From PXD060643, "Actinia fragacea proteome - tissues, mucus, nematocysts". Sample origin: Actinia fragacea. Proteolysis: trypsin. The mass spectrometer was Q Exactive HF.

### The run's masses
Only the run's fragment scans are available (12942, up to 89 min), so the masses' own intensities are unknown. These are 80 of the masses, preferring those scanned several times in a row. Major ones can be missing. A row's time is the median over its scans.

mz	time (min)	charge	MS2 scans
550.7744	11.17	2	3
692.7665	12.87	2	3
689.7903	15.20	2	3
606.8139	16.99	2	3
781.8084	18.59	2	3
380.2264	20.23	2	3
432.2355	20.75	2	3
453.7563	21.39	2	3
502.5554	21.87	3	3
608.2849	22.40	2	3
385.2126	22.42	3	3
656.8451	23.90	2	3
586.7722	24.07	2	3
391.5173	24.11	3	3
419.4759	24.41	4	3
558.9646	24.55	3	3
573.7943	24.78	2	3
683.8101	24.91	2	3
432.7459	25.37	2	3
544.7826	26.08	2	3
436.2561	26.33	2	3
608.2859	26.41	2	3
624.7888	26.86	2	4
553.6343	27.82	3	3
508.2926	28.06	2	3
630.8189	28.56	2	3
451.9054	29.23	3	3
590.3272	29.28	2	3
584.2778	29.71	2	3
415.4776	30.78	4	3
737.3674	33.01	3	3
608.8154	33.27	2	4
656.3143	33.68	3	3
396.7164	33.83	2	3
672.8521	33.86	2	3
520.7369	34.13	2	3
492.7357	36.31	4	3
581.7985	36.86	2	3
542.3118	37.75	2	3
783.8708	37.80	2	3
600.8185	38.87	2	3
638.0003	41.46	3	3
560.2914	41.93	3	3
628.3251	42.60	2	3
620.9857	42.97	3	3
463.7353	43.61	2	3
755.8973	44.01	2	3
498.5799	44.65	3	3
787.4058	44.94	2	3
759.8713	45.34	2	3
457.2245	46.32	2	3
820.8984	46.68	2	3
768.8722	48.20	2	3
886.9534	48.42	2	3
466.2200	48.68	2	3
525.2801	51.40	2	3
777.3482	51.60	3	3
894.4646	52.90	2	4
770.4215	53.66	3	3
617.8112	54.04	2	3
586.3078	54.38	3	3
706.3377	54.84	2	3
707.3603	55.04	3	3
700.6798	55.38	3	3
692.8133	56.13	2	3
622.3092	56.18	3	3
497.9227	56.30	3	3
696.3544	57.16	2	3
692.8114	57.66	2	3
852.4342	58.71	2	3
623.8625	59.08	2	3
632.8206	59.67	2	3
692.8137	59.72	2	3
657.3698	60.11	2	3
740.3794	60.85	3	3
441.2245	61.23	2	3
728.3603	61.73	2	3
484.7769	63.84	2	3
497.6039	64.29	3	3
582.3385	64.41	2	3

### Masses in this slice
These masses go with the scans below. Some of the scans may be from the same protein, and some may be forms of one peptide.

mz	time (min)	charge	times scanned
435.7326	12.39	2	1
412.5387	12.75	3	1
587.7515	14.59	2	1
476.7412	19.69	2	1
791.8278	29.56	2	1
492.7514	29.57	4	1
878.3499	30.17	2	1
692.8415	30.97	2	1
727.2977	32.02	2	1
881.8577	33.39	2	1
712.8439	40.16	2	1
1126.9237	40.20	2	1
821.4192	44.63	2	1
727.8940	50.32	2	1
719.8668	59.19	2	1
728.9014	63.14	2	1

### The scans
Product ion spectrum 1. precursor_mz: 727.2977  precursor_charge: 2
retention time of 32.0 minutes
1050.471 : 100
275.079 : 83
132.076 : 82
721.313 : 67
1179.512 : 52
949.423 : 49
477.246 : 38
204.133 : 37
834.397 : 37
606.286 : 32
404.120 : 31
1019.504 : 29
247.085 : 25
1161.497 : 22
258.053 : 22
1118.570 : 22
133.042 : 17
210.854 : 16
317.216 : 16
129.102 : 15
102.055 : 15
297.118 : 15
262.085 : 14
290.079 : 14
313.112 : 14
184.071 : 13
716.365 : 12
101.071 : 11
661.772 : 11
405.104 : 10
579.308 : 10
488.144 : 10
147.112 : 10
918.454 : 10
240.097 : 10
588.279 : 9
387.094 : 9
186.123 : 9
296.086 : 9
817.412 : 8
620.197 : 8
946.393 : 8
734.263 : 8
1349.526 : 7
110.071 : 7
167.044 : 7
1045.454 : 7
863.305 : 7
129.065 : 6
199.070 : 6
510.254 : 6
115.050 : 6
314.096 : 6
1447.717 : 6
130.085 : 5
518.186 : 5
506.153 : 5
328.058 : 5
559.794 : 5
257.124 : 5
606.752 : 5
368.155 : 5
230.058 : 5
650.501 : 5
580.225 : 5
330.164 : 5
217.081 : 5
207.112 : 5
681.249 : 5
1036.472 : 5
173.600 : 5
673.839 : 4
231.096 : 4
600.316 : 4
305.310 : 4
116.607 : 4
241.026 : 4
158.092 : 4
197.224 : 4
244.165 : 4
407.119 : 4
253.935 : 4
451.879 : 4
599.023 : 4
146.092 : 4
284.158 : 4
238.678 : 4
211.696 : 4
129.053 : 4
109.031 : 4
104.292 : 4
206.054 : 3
Fragment matches:
* 102.055 = immonium E
* 129.102 = y(1)-H2O
* 130.085 = y(1)-NH3
* 133.042 = immonium C(cam)
* 147.112 = y(1)
* 186.123 = y(2)-H2O
* 199.070 = int TD-H2O
* 204.133 = y(2)
* 217.081 = int TD
* 231.096 = int ET
* 247.085 = a(2)
* 258.053 = b(2)-NH3
* 262.085 = int C[+57.0215]E-CO
* 275.079 = b(2)
* 290.079 = int C[+57.0215]E
* 317.216 = y(3)
* 330.164 = int TDI
* 387.094 = b(3)-NH3
* 404.120 = b(3)
* 405.104 = int DEC[+57.0215]
* 477.246 = y(4)
* 488.144 = b(4)-NH3
* 506.153 = int C[+57.0215]ETD
* 518.186 = int IDEC[+57.0215]
* 588.279 = y(5)-H2O
* 606.286 = y(5)
* 620.197 = b(5)
* 721.313 = y(6)
* 834.397 = y(7)
* 949.423 = y(8)
* 1050.471 = y(9)
* 1161.497 = y(10)-H2O
* 1179.512 = y(10)
Possible identities:
#1 NC[+57.0215]ETDIDEC[+57.0215]LGK, probability 99%
Protein: Fibrillin-2-like (LOC116301284, A0A6P8IHD2, Actinia tenebrosa)

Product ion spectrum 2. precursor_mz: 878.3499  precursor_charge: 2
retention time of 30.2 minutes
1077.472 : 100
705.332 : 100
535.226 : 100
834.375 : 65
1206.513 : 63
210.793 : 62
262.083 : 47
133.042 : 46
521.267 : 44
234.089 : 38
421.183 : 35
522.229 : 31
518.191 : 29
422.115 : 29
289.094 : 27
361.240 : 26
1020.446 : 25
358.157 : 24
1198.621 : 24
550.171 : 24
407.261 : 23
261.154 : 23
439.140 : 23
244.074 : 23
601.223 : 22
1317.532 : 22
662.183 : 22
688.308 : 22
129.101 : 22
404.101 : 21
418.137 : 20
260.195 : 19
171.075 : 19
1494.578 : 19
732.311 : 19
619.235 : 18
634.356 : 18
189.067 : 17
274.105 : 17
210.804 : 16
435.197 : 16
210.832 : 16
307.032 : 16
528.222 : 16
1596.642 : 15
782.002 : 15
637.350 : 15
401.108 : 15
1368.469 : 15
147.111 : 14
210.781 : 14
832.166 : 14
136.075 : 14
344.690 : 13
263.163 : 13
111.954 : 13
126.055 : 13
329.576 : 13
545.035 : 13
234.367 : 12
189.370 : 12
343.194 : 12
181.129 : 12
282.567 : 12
Fragment matches:
* 129.101 = y(1)-H2O
* 133.042 = a(1)
* 147.111 = y(1)
* 234.089 = a(2)
* 244.074 = b(2)-H2O
* 261.154 = y(2)
* 262.083 = b(2)
* 289.094 = int C[+57.0215]Q
* 404.101 = b(3)-H2O
* 418.137 = int C[+57.0215]QE
* 421.183 = y(3)
* 422.115 = b(3)
* 535.226 = y(4)
* 550.171 = b(4)
* 662.183 = b(5)-NH3
* 688.308 = y(6)-NH3
* 705.332 = y(6)
* 834.375 = y(7)
* 1020.446 = y(8)
* 1077.472 = y(9)
* 1206.513 = y(10)
* 1317.532 = y(11)-NH3
Possible identities:
#1 C[+57.0215]TC[+57.0215]QEGWEGINC[+57.0215]NK, probability 99%
Protein: Fibrillin-2-like (LOC116301284, A0A6P8IHD2, Actinia tenebrosa)

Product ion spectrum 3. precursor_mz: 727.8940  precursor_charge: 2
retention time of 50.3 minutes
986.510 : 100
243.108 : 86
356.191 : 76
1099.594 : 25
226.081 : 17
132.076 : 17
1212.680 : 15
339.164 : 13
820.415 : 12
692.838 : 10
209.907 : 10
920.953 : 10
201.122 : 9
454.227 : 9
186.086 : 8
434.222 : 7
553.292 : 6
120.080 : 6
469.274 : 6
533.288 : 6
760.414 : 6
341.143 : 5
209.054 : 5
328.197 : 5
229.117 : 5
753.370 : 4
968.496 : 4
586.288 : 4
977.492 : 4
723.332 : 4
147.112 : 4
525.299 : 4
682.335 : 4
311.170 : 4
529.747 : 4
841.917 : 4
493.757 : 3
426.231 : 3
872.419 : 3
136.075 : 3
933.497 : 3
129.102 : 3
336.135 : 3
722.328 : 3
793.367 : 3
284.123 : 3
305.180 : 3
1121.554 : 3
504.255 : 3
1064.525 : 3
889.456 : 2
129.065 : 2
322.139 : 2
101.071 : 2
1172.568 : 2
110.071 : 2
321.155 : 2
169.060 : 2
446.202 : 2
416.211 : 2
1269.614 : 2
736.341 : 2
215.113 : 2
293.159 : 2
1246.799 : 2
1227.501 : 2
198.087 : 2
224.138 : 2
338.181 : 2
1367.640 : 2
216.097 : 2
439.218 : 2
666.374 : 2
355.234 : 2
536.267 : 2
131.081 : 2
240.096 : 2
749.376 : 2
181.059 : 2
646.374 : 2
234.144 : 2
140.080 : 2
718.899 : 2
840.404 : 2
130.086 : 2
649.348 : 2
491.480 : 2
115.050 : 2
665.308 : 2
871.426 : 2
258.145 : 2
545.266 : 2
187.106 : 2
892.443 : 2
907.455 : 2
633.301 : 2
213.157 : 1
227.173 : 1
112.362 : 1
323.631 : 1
Fragment matches:
* 101.071 = immonium Q
* 129.102 = y(1)-H2O
* 130.086 = y(1)-NH3
* 147.112 = y(1)
* 201.122 = int VE-CO
* 213.157 = int LV
* 215.113 = a(2)
* 226.081 = b(2)-NH3
* 227.173 = int LL
* 229.117 = int VE
* 234.144 = y(2)
* 243.108 = b(2)
* 305.180 = y(3)
* 328.197 = a(3)
* 338.181 = b(3)-H2O
* 339.164 = b(3)-NH3
* 341.143 = int PEN
* 355.234 = int QLL
* 356.191 = b(3)
* 416.211 = y(4)-H2O
* 434.222 = y(4)
* 454.227 = int LPEN
* 469.274 = b(4)
* 493.757 = y(9)++
* 533.288 = y(5)
* 553.292 = int PENLV
* 646.374 = y(6)
* 682.335 = int PENLVE
* 760.414 = y(7)
* 889.456 = y(8)
* 968.496 = y(9)-H2O
* 986.510 = y(9)
* 1099.594 = y(10)
* 1212.680 = y(11)
Possible identities:
#1 NQLLPENLVEASK, probability 99%
Protein: S-formylglutathione hydrolase (LOC116303122, A0A6P8IPS6, Actinia tenebrosa)

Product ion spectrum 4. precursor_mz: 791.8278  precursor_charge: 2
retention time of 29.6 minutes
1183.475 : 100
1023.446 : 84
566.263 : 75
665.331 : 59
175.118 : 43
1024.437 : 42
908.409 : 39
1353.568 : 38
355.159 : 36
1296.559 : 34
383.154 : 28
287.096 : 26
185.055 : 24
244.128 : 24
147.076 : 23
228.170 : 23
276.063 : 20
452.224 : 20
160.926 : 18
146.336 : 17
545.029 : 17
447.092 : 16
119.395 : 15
Fragment matches:
* 175.118 = y(1)
* 276.063 = int C[+57.0215]D
* 287.096 = b(3)
* 383.154 = b(4)-NH3
* 452.224 = y(3)
* 566.263 = y(4)
* 665.331 = y(5)
* 908.409 = y(7)
* 1023.446 = y(8)
* 1183.475 = y(9)
* 1296.559 = y(10)
* 1353.568 = y(11)
Possible identities:
#1 NDGLC[+57.0215]DDQVNNYR, probability 99%
Protein: Fibrillin-2-like (LOC116301284, A0A6P8IHD2, Actinia tenebrosa)

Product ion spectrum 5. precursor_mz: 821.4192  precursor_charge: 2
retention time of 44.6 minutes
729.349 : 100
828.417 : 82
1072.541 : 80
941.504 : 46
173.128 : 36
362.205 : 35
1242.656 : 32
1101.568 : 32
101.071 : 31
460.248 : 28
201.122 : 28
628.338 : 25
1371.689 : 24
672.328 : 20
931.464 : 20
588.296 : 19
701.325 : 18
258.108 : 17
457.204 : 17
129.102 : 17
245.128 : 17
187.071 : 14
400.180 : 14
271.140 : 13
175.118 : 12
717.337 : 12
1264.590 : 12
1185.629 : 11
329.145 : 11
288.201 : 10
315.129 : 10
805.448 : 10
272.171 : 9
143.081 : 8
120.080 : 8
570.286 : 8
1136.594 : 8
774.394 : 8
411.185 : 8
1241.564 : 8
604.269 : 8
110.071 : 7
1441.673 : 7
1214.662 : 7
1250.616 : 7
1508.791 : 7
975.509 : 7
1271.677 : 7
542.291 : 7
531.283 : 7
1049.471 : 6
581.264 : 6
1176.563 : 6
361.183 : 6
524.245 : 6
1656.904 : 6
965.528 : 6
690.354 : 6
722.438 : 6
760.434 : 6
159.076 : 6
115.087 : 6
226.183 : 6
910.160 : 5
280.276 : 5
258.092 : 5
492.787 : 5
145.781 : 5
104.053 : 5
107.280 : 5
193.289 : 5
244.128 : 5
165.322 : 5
Fragment matches:
* 101.071 = immonium Q
* 104.053 = immonium M
* 115.087 = a(2)
* 143.081 = b(2)
* 159.076 = int EG-CO
* 175.118 = y(1)
* 187.071 = int EG
* 245.128 = int IM
* 258.108 = int QE
* 271.140 = b(3)
* 272.171 = y(2)
* 315.129 = int QEG
* 329.145 = int AQE
* 400.180 = b(4)
* 457.204 = b(5)
* 460.248 = y(4)
* 542.291 = a(6)
* 570.286 = b(6)
* 672.328 = y(6)
* 701.325 = b(7)
* 729.349 = y(7)
* 828.417 = y(8)
* 941.504 = y(9)
* 1072.541 = y(10)
* 1185.629 = y(11)
* 1242.656 = y(12)
* 1371.689 = y(13)
Possible identities:
#1 AAQEGIMIVGPDTSPR, probability 99%
Protein: S-formylglutathione hydrolase (LOC116303122, A0A6P8IPS6, Actinia tenebrosa)

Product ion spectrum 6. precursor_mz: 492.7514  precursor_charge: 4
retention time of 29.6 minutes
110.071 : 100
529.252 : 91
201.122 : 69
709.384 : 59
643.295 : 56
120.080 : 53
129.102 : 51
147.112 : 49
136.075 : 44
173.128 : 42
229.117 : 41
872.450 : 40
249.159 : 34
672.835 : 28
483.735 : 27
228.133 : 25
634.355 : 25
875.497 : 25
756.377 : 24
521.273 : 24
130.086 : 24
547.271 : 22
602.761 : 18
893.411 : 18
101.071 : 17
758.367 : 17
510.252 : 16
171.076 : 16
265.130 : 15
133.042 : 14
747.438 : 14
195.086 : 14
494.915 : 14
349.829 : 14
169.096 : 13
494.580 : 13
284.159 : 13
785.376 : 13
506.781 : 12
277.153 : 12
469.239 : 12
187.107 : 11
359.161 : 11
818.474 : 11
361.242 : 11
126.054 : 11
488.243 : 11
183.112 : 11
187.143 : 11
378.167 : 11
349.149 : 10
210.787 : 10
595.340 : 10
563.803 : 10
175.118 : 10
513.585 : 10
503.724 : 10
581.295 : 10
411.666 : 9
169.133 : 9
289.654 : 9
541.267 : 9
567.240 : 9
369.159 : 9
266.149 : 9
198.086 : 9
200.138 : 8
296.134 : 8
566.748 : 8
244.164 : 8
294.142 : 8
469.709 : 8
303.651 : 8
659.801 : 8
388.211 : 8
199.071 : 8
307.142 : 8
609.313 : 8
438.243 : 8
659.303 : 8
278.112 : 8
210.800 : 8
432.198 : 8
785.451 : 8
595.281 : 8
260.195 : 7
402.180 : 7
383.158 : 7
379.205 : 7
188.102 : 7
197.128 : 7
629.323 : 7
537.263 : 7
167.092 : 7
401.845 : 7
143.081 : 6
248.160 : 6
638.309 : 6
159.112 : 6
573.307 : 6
Fragment matches:
* 101.071 = a(1)
* 110.071 = immonium H
* 129.102 = y(1)-H2O
* 130.086 = y(1)-NH3
* 133.042 = immonium C(cam)
* 147.112 = y(1)
* 188.102 = a(2)
* 198.086 = b(2)-H2O
* 199.071 = b(2)-NH3
* 260.195 = y(2)
* 296.134 = int TGH
* 303.651 = b(6)-H2O++
* 361.242 = y(3)
* 379.205 = int HGAL
* 469.239 = b(5)-H2O
* 469.709 = b(10)-H2O++
* 488.243 = p-H2O++++
* 494.580 = y(14)+++
* 494.915 = y(14)+++ iso1
* 506.781 = y(9)++
* 513.585 = y(15)+++
* 521.273 = y(4)
* 547.271 = y(16)+++
* 563.803 = y(11)++
* 566.748 = b(12)-H2O++
* 567.240 = b(12)-NH3++
* 602.761 = b(13)-NH3++
* 629.323 = y(12)++
* 634.355 = y(5)
* 659.303 = b(14)-NH3++
* 659.801 = b(14)-NH3++ iso1
* 672.835 = y(13)++
* 747.438 = y(6)
* 818.474 = y(7)
* 875.497 = y(8)
Possible identities:
#1 QSITGHSMGGHGALIC[+57.0215]TLK, probability 99%
Protein: S-formylglutathione hydrolase (LOC116303122, A0A6P8IPS6, Actinia tenebrosa)

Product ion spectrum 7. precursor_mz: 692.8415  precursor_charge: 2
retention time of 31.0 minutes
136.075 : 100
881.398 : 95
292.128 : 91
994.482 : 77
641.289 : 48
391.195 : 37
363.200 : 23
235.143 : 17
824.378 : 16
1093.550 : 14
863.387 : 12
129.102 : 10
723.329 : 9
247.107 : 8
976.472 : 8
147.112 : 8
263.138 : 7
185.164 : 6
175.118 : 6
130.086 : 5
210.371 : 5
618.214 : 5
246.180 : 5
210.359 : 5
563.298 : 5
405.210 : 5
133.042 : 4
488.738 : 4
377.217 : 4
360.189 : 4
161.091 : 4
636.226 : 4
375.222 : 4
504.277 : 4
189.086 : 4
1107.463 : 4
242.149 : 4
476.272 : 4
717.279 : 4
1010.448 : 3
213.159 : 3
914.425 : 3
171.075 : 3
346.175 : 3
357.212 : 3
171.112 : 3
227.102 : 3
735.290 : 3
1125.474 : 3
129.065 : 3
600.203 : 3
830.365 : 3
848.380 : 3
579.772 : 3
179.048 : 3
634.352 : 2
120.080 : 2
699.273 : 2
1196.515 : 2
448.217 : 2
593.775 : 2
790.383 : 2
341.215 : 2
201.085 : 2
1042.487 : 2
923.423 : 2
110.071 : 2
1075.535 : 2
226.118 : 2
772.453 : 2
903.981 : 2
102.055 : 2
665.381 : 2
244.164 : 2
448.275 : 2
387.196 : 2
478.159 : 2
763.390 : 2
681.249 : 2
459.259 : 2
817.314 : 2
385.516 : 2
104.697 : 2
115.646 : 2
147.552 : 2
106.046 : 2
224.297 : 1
Fragment matches:
* 102.055 = immonium E
* 129.065 = b(2)
* 129.102 = y(1)-H2O
* 130.086 = y(1)-NH3
* 133.042 = immonium C(cam)
* 136.075 = immonium Y
* 147.112 = y(1)
* 161.091 = int ST-CO
* 171.075 = int ST-H2O
* 171.112 = int IG
* 185.164 = int VI-CO
* 189.086 = int ST
* 213.159 = int VI
* 235.143 = int YV-CO
* 246.180 = y(2)
* 263.138 = int YV
* 292.128 = b(3)
* 357.212 = y(3)-H2O
* 363.200 = a(4)
* 375.222 = y(3)
* 391.195 = b(4)
* 476.272 = y(4)
* 478.159 = int C[+57.0215]STE
* 488.738 = y(9)-H2O++
* 504.277 = b(5)
* 563.298 = y(5)
* 723.329 = y(6)
* 824.378 = y(7)
* 863.387 = y(8)-H2O
* 881.398 = y(8)
* 976.472 = y(9)-H2O
* 994.482 = y(9)
* 1010.448 = b(10)
* 1075.535 = y(10)-H2O
* 1093.550 = y(10)
Possible identities:
#1 GAYVIGTC[+57.0215]STEVK, probability 99%
Protein: Uncharacterized protein LOC116307088 (LOC116307088, A0A6P8J0U0, Actinia tenebrosa)

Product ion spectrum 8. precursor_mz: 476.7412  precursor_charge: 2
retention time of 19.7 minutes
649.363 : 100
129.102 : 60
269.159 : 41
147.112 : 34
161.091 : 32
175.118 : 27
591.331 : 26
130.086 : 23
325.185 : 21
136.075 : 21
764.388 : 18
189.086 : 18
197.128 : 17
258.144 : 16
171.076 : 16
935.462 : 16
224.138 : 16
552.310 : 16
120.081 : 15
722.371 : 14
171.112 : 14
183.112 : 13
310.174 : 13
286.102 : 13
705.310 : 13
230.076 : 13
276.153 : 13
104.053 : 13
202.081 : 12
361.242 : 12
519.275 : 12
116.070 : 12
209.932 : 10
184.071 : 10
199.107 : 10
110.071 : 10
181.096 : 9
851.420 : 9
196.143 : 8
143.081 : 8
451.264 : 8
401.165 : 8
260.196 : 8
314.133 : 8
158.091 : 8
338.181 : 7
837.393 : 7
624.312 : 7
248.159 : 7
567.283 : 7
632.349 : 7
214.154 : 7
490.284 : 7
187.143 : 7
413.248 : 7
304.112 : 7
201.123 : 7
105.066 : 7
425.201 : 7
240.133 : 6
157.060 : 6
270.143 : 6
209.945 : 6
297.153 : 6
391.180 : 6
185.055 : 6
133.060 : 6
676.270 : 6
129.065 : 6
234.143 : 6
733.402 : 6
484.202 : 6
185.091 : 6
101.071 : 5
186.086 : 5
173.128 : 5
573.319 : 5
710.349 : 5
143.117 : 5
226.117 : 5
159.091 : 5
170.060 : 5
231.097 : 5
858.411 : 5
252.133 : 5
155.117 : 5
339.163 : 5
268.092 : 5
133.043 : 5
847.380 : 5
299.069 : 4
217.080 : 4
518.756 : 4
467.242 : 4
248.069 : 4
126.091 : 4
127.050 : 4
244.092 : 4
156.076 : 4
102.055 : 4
Fragment matches:
* 136.075 = immonium Y
* 158.091 = y(1)-NH3
* 161.091 = a(2)
* 171.076 = b(2)-H2O
* 175.118 = y(1)
* 189.086 = b(2)
* 286.102 = b(3)-H2O
* 304.112 = b(3)
* 314.133 = int DPT
* 325.185 = y(5)++
* 338.181 = y(2)
* 401.165 = b(4)
* 451.264 = y(3)
* 484.202 = b(5)-H2O
* 552.310 = y(4)
* 649.363 = y(5)
* 764.388 = y(6)
* 851.420 = y(7)
Possible identities:
#1 TSDPTLYR, probability 99%
Protein: Uncharacterized protein LOC116307088 (LOC116307088, A0A6P8J0U0, Actinia tenebrosa)

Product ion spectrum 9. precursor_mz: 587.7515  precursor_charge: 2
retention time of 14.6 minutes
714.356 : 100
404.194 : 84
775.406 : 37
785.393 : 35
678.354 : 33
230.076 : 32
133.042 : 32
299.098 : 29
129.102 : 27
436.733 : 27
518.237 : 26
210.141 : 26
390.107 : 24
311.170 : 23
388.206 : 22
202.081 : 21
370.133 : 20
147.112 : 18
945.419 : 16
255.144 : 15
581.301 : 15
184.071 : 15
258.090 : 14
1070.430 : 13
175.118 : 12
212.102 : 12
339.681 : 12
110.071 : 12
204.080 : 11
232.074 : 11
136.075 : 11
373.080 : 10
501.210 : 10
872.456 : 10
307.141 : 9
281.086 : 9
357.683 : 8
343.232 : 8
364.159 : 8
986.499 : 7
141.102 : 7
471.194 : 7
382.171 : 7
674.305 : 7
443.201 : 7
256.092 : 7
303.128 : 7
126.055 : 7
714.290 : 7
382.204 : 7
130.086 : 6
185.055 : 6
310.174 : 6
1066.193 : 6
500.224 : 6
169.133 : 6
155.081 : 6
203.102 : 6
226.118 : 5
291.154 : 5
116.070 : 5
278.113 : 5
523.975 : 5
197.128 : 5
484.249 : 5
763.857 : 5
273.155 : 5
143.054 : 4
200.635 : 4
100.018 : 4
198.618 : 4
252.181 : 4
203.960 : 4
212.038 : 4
Fragment matches:
* 129.102 = y(1)-H2O
* 130.086 = y(1)-NH3
* 133.042 = immonium C(cam)
* 147.112 = y(1)
* 202.081 = a(2)
* 230.076 = b(2)
* 307.141 = y(2)
* 311.170 = int PVN
* 357.683 = y(6)++
* 373.080 = b(3)-NH3
* 382.204 = int APVN
* 390.107 = b(3)
* 404.194 = y(3)
* 500.224 = y(4)-H2O
* 501.210 = y(4)-NH3
* 518.237 = y(4)
* 714.356 = y(6)
* 785.393 = y(7)
* 945.419 = y(8)
Possible identities:
#1 NDC[+57.0215]APVNPC[+57.0215]K, probability 99%
Protein: Fibrillin-2-like (LOC116301284, A0A6P8IHD2, Actinia tenebrosa)

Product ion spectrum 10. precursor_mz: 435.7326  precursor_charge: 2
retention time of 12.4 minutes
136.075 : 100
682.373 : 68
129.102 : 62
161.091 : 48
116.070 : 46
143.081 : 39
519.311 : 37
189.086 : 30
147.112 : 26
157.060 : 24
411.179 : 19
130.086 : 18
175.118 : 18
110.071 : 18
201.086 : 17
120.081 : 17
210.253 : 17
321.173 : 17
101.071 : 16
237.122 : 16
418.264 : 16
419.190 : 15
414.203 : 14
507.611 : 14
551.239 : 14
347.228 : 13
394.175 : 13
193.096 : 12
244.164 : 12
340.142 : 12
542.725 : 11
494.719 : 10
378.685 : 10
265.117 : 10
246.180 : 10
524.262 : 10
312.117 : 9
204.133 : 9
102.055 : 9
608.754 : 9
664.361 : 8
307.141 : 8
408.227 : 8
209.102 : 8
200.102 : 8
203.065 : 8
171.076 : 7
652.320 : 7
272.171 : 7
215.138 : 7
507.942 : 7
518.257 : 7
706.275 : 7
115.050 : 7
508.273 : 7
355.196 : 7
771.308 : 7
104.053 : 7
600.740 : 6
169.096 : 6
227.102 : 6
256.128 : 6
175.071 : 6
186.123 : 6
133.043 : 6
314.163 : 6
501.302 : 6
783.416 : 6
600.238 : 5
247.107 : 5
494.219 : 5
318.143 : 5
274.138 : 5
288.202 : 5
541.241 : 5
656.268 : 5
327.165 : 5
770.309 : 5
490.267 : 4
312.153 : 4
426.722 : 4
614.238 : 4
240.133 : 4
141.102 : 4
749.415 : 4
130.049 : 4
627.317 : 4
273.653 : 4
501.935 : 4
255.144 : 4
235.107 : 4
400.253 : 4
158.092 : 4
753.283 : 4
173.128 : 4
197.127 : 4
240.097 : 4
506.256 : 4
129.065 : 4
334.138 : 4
Fragment matches:
* 129.102 = y(1)-H2O
* 130.086 = y(1)-NH3
* 136.075 = immonium Y
* 147.112 = y(1)
* 161.091 = a(2)
* 171.076 = b(2)-H2O
* 189.086 = b(2)
* 246.180 = y(2)
* 256.128 = int TAT-H2O
* 274.138 = int TAT
* 334.138 = b(3)-H2O
* 347.228 = y(3)
* 400.253 = y(4)-H2O
* 418.264 = y(4)
* 426.722 = p-H2O++
* 501.302 = y(5)-H2O
* 519.311 = y(5)
* 664.361 = y(6)-H2O
* 682.373 = y(6)
* 783.416 = y(7)
Possible identities:
#1 STYTATVK, probability 99%
Protein: Caldesmon-like isoform X1 (LOC116296751, A0A6P8I7L5, Actinia tenebrosa)

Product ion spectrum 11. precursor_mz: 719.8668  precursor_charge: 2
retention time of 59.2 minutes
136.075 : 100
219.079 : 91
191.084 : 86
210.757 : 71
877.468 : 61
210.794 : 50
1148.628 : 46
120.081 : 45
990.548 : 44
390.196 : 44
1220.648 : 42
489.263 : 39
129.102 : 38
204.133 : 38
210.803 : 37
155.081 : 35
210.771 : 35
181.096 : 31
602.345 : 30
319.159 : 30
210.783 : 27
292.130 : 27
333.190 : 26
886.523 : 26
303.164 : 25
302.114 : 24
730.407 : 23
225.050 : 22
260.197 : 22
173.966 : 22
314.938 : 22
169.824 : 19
Fragment matches:
* 120.081 = immonium F
* 129.102 = y(1)-H2O
* 204.133 = y(2)
* 319.159 = y(3)
* 390.196 = y(4)
* 489.263 = y(5)
* 602.345 = y(6)
* 730.407 = y(7)
* 877.468 = y(8)
* 990.548 = y(9)
Possible identities:
#1 MANELFQLVADGK as its M+3 isotope, probability 70%
#2 MAN[+0.9840]ELFQLVADGK as its M+2 isotope, probability 20%
The 1 Da shift has two readings: isotope or deamidation.
Protein: Uncharacterized protein LOC116307088 (LOC116307088, A0A6P8J0U0, Actinia tenebrosa)

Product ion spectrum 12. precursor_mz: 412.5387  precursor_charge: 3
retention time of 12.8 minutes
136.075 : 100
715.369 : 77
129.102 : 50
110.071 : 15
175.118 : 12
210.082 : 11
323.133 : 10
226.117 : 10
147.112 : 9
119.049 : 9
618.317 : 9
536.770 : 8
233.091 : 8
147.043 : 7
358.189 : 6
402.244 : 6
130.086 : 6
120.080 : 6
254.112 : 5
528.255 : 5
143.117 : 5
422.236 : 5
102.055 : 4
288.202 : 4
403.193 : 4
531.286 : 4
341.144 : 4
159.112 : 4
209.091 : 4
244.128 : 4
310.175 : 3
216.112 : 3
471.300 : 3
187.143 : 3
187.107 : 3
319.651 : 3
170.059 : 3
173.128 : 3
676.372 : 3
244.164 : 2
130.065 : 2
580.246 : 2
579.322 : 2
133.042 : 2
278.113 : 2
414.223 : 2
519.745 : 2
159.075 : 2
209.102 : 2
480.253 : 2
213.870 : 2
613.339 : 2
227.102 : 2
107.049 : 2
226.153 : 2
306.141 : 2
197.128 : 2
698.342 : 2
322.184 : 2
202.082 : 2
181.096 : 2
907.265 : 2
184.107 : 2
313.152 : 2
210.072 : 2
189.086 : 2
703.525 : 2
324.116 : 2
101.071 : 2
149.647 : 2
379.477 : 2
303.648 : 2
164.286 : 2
Fragment matches:
* 102.055 = immonium E
* 136.075 = immonium Y
* 175.118 = y(1)
* 226.153 = int KP
* 244.128 = int DK
* 278.113 = b(2)
* 288.202 = y(2)
* 358.189 = y(6)++
* 402.244 = y(3)
* 422.236 = y(7)++
* 528.255 = y(9)-NH3++
* 531.286 = y(4)
* 536.770 = y(9)++
* 618.317 = y(5)
* 698.342 = y(6)-NH3
* 715.369 = y(6)
Possible identities:
#1 YNDKPSENIR, probability 99%
Protein: Caldesmon-like isoform X1 (LOC116296751, A0A6P8I7L5, Actinia tenebrosa)

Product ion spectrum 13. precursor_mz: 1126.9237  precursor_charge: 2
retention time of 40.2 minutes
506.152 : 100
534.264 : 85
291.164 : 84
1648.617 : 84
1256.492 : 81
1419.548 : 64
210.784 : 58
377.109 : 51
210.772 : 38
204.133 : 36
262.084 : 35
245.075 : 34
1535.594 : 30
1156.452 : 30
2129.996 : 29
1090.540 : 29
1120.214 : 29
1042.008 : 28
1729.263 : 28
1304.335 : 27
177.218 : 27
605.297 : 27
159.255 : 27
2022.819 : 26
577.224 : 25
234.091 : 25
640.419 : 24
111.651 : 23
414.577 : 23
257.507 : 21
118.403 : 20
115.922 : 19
Fragment matches:
* 204.133 = y(2)
* 234.091 = a(2)
* 245.075 = int DE
* 262.084 = b(2)
* 291.164 = y(3)
* 377.109 = b(3)
* 506.152 = b(4)
* 534.264 = y(5)
* 605.297 = y(6)
* 1256.492 = y(11)
* 1419.548 = y(12)
* 1648.617 = y(14)
Possible identities:
#1 C[+57.0215]TDEVNDYTC[+57.0215]TC[+57.0215]EAGWSGK, probability 90%
Protein: Fibrillin-2-like (LOC116301284, A0A6P8IHD2, Actinia tenebrosa)

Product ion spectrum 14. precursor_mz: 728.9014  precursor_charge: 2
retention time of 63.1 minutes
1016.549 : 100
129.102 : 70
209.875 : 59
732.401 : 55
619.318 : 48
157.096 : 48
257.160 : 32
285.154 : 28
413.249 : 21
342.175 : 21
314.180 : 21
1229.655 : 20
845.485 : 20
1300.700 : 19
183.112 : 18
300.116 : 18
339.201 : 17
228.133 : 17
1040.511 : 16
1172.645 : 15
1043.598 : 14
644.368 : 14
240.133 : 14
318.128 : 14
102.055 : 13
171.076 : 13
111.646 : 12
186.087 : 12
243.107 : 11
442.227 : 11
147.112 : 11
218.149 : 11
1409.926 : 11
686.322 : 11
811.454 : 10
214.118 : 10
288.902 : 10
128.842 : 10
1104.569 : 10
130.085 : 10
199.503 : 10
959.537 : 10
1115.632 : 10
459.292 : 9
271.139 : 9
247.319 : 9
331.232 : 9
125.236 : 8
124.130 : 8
Fragment matches:
* 129.102 = a(2)
* 130.085 = y(1)-NH3
* 147.112 = y(1)
* 157.096 = b(2)
* 186.087 = int AGG
* 214.118 = int GGV
* 218.149 = y(2)
* 228.133 = b(3)
* 257.160 = a(4)
* 271.139 = int VGN
* 285.154 = b(4)
* 314.180 = a(5)
* 331.232 = y(3)
* 342.175 = b(5)
* 459.292 = y(4)
* 619.318 = y(5)
* 732.401 = y(6)
* 845.485 = y(7)
* 959.537 = y(8)
* 1016.549 = y(9)
* 1115.632 = y(10)
* 1172.645 = y(11)
* 1229.655 = y(12)
* 1300.700 = y(13)
Possible identities:
#1 GVAGGVGNLLC[+57.0215]QLAK, probability 99%
Protein: Uncharacterized protein LOC116307088 (LOC116307088, A0A6P8J0U0, Actinia tenebrosa)

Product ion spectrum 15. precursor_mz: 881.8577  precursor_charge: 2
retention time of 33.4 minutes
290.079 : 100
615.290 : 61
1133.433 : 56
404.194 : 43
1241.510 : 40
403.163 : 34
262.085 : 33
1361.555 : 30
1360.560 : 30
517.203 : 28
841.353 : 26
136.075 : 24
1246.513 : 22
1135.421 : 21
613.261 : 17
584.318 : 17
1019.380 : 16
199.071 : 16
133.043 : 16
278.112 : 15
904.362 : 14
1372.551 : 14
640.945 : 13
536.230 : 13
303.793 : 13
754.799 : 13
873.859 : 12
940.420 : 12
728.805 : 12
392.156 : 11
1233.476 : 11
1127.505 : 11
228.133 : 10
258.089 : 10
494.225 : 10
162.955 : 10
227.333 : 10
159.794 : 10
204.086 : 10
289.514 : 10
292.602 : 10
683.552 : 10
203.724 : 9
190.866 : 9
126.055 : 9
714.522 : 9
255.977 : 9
Fragment matches:
* 133.043 = a(1)
* 228.133 = int IN
* 258.089 = int PC[+57.0215]
* 262.085 = a(2)
* 290.079 = b(2)
* 403.163 = b(3)
* 404.194 = y(3)
* 517.203 = b(4)
* 613.261 = b(5)-NH3
* 615.290 = y(5)
* 728.805 = y(12)-NH3++
* 841.353 = b(7)-H2O
* 904.362 = y(7)
* 1019.380 = b(8)
* 1133.433 = y(9)
* 1246.513 = y(10)
* 1360.560 = y(11)
* 1361.555 = y(11) iso1
Possible identities:
#1 C[+57.0215]EININDC[+57.0215]EPNPC[+57.0215]K, probability 90%
Protein: Fibrillin-2-like (LOC116301284, A0A6P8IHD2, Actinia tenebrosa)

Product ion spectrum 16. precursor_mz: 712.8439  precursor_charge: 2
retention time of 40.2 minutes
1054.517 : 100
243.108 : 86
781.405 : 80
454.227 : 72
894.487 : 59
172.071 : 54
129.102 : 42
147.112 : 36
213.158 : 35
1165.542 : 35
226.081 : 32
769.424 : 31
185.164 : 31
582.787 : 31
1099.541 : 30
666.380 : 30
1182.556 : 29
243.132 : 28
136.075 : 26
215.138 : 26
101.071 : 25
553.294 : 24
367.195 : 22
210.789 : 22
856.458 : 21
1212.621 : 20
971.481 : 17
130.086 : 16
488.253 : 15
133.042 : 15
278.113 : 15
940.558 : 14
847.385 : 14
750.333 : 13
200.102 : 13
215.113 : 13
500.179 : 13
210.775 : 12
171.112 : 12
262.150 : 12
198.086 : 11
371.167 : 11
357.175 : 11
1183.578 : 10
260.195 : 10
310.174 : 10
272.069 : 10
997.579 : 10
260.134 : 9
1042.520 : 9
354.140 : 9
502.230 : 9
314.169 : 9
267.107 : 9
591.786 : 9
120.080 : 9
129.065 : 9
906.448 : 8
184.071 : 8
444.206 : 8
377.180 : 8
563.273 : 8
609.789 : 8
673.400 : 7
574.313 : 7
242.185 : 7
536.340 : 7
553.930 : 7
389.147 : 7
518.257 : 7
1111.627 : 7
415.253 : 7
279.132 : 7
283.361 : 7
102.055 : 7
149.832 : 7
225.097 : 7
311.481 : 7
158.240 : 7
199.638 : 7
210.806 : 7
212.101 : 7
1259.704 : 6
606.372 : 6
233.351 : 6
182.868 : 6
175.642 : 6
Fragment matches:
* 101.071 = immonium Q
* 129.065 = int GA
* 129.102 = y(1)-H2O
* 130.086 = y(1)-NH3
* 133.042 = immonium C(cam)
* 136.075 = immonium Y
* 147.112 = y(1)
* 172.071 = b(2)
* 200.102 = int AQ
* 215.113 = a(3)
* 225.097 = b(3)-H2O
* 226.081 = b(3)-NH3
* 243.108 = b(3)
* 310.174 = y(2)
* 354.140 = b(4)-NH3
* 367.195 = y(3)
* 371.167 = b(4)
* 389.147 = int C[+57.0215]ID
* 454.227 = y(4)
* 502.230 = int C[+57.0215]IDL
* 553.294 = y(5)
* 582.787 = y(10)-H2O++
* 591.786 = y(10)++
* 666.380 = y(6)
* 781.405 = y(7)
* 894.487 = y(8)
* 1054.517 = y(9)
* 1165.542 = y(10)-NH3
Possible identities:
#1 NGAQC[+57.0215]IDLVSGYK, probability 99%
Protein: Fibrillin-2-like (LOC116301284, A0A6P8IHD2, Actinia tenebrosa)
Likely also present: LVLGADSPAIAQNR (2+, m/z 712.89): b(2) 213.158, y(4) 488.253, y(7) 769.424, y(8) 856.458, y(9) 971.481, y(10) 1042.520, y(11) 1099.541, y(12) 1212.621

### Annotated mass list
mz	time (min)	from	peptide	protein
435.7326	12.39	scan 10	STYTATVK	Caldesmon-like isoform X1 (A0A6P8I7L5)
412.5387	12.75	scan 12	YNDKPSENIR	Caldesmon-like isoform X1 (A0A6P8I7L5)
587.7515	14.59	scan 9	NDC[+57.0215]APVNPC[+57.0215]K	Fibrillin-2-like (A0A6P8IHD2)
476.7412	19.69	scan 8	TSDPTLYR	Uncharacterized protein LOC116307088 (A0A6P8J0U0)
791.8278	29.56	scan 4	NDGLC[+57.0215]DDQVNNYR	Fibrillin-2-like (A0A6P8IHD2)
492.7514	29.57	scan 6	QSITGHSMGGHGALIC[+57.0215]TLK	S-formylglutathione hydrolase (A0A6P8IPS6)
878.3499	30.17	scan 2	C[+57.0215]TC[+57.0215]QEGWEGINC[+57.0215]NK	Fibrillin-2-like (A0A6P8IHD2)
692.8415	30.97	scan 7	GAYVIGTC[+57.0215]STEVK	Uncharacterized protein LOC116307088 (A0A6P8J0U0)
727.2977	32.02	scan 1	NC[+57.0215]ETDIDEC[+57.0215]LGK	Fibrillin-2-like (A0A6P8IHD2)
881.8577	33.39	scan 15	C[+57.0215]EININDC[+57.0215]EPNPC[+57.0215]K	Fibrillin-2-like (A0A6P8IHD2)
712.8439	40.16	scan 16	NGAQC[+57.0215]IDLVSGYK	Fibrillin-2-like (A0A6P8IHD2)
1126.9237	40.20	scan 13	C[+57.0215]TDEVNDYTC[+57.0215]TC[+57.0215]EAGWSGK	Fibrillin-2-like (A0A6P8IHD2)
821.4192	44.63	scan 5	AAQEGIMIVGPDTSPR	S-formylglutathione hydrolase (A0A6P8IPS6)
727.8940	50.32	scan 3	NQLLPENLVEASK	S-formylglutathione hydrolase (A0A6P8IPS6)
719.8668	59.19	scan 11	MANELFQLVADGK as its M+3 isotope (uncertain)	Uncharacterized protein LOC116307088 (A0A6P8J0U0)
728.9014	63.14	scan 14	GVAGGVGNLLC[+57.0215]QLAK	Uncharacterized protein LOC116307088 (A0A6P8J0U0)

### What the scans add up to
- Scans 1, 2, 4, 9, 13, 15 and 16: 7 peptides of Fibrillin-2-like (LOC116301284, A0A6P8IHD2, Actinia tenebrosa). These scans cover residues 560-571, 946-955, 1006-1019, 1452-1464, 1566-1578, 1666-1679 and 1874-1892 of its 2051 residues.
- Scans 3, 5 and 6: 3 peptides of S-formylglutathione hydrolase (LOC116303122, A0A6P8IPS6, Actinia tenebrosa). These scans cover residues 71-86, 143-161 and 231-243 of its 281 residues.
- Scans 7, 8, 11 and 14: 4 peptides of Uncharacterized protein LOC116307088 (LOC116307088, A0A6P8J0U0, Actinia tenebrosa). These scans cover residues 178-192, 195-207, 299-306 and 308-320 of its 354 residues.
- Scans 10 and 12: 2 peptides of Caldesmon-like isoform X1 (LOC116296751, A0A6P8I7L5, Actinia tenebrosa). These scans cover residues 754-761 and 838-847 of its 956 residues.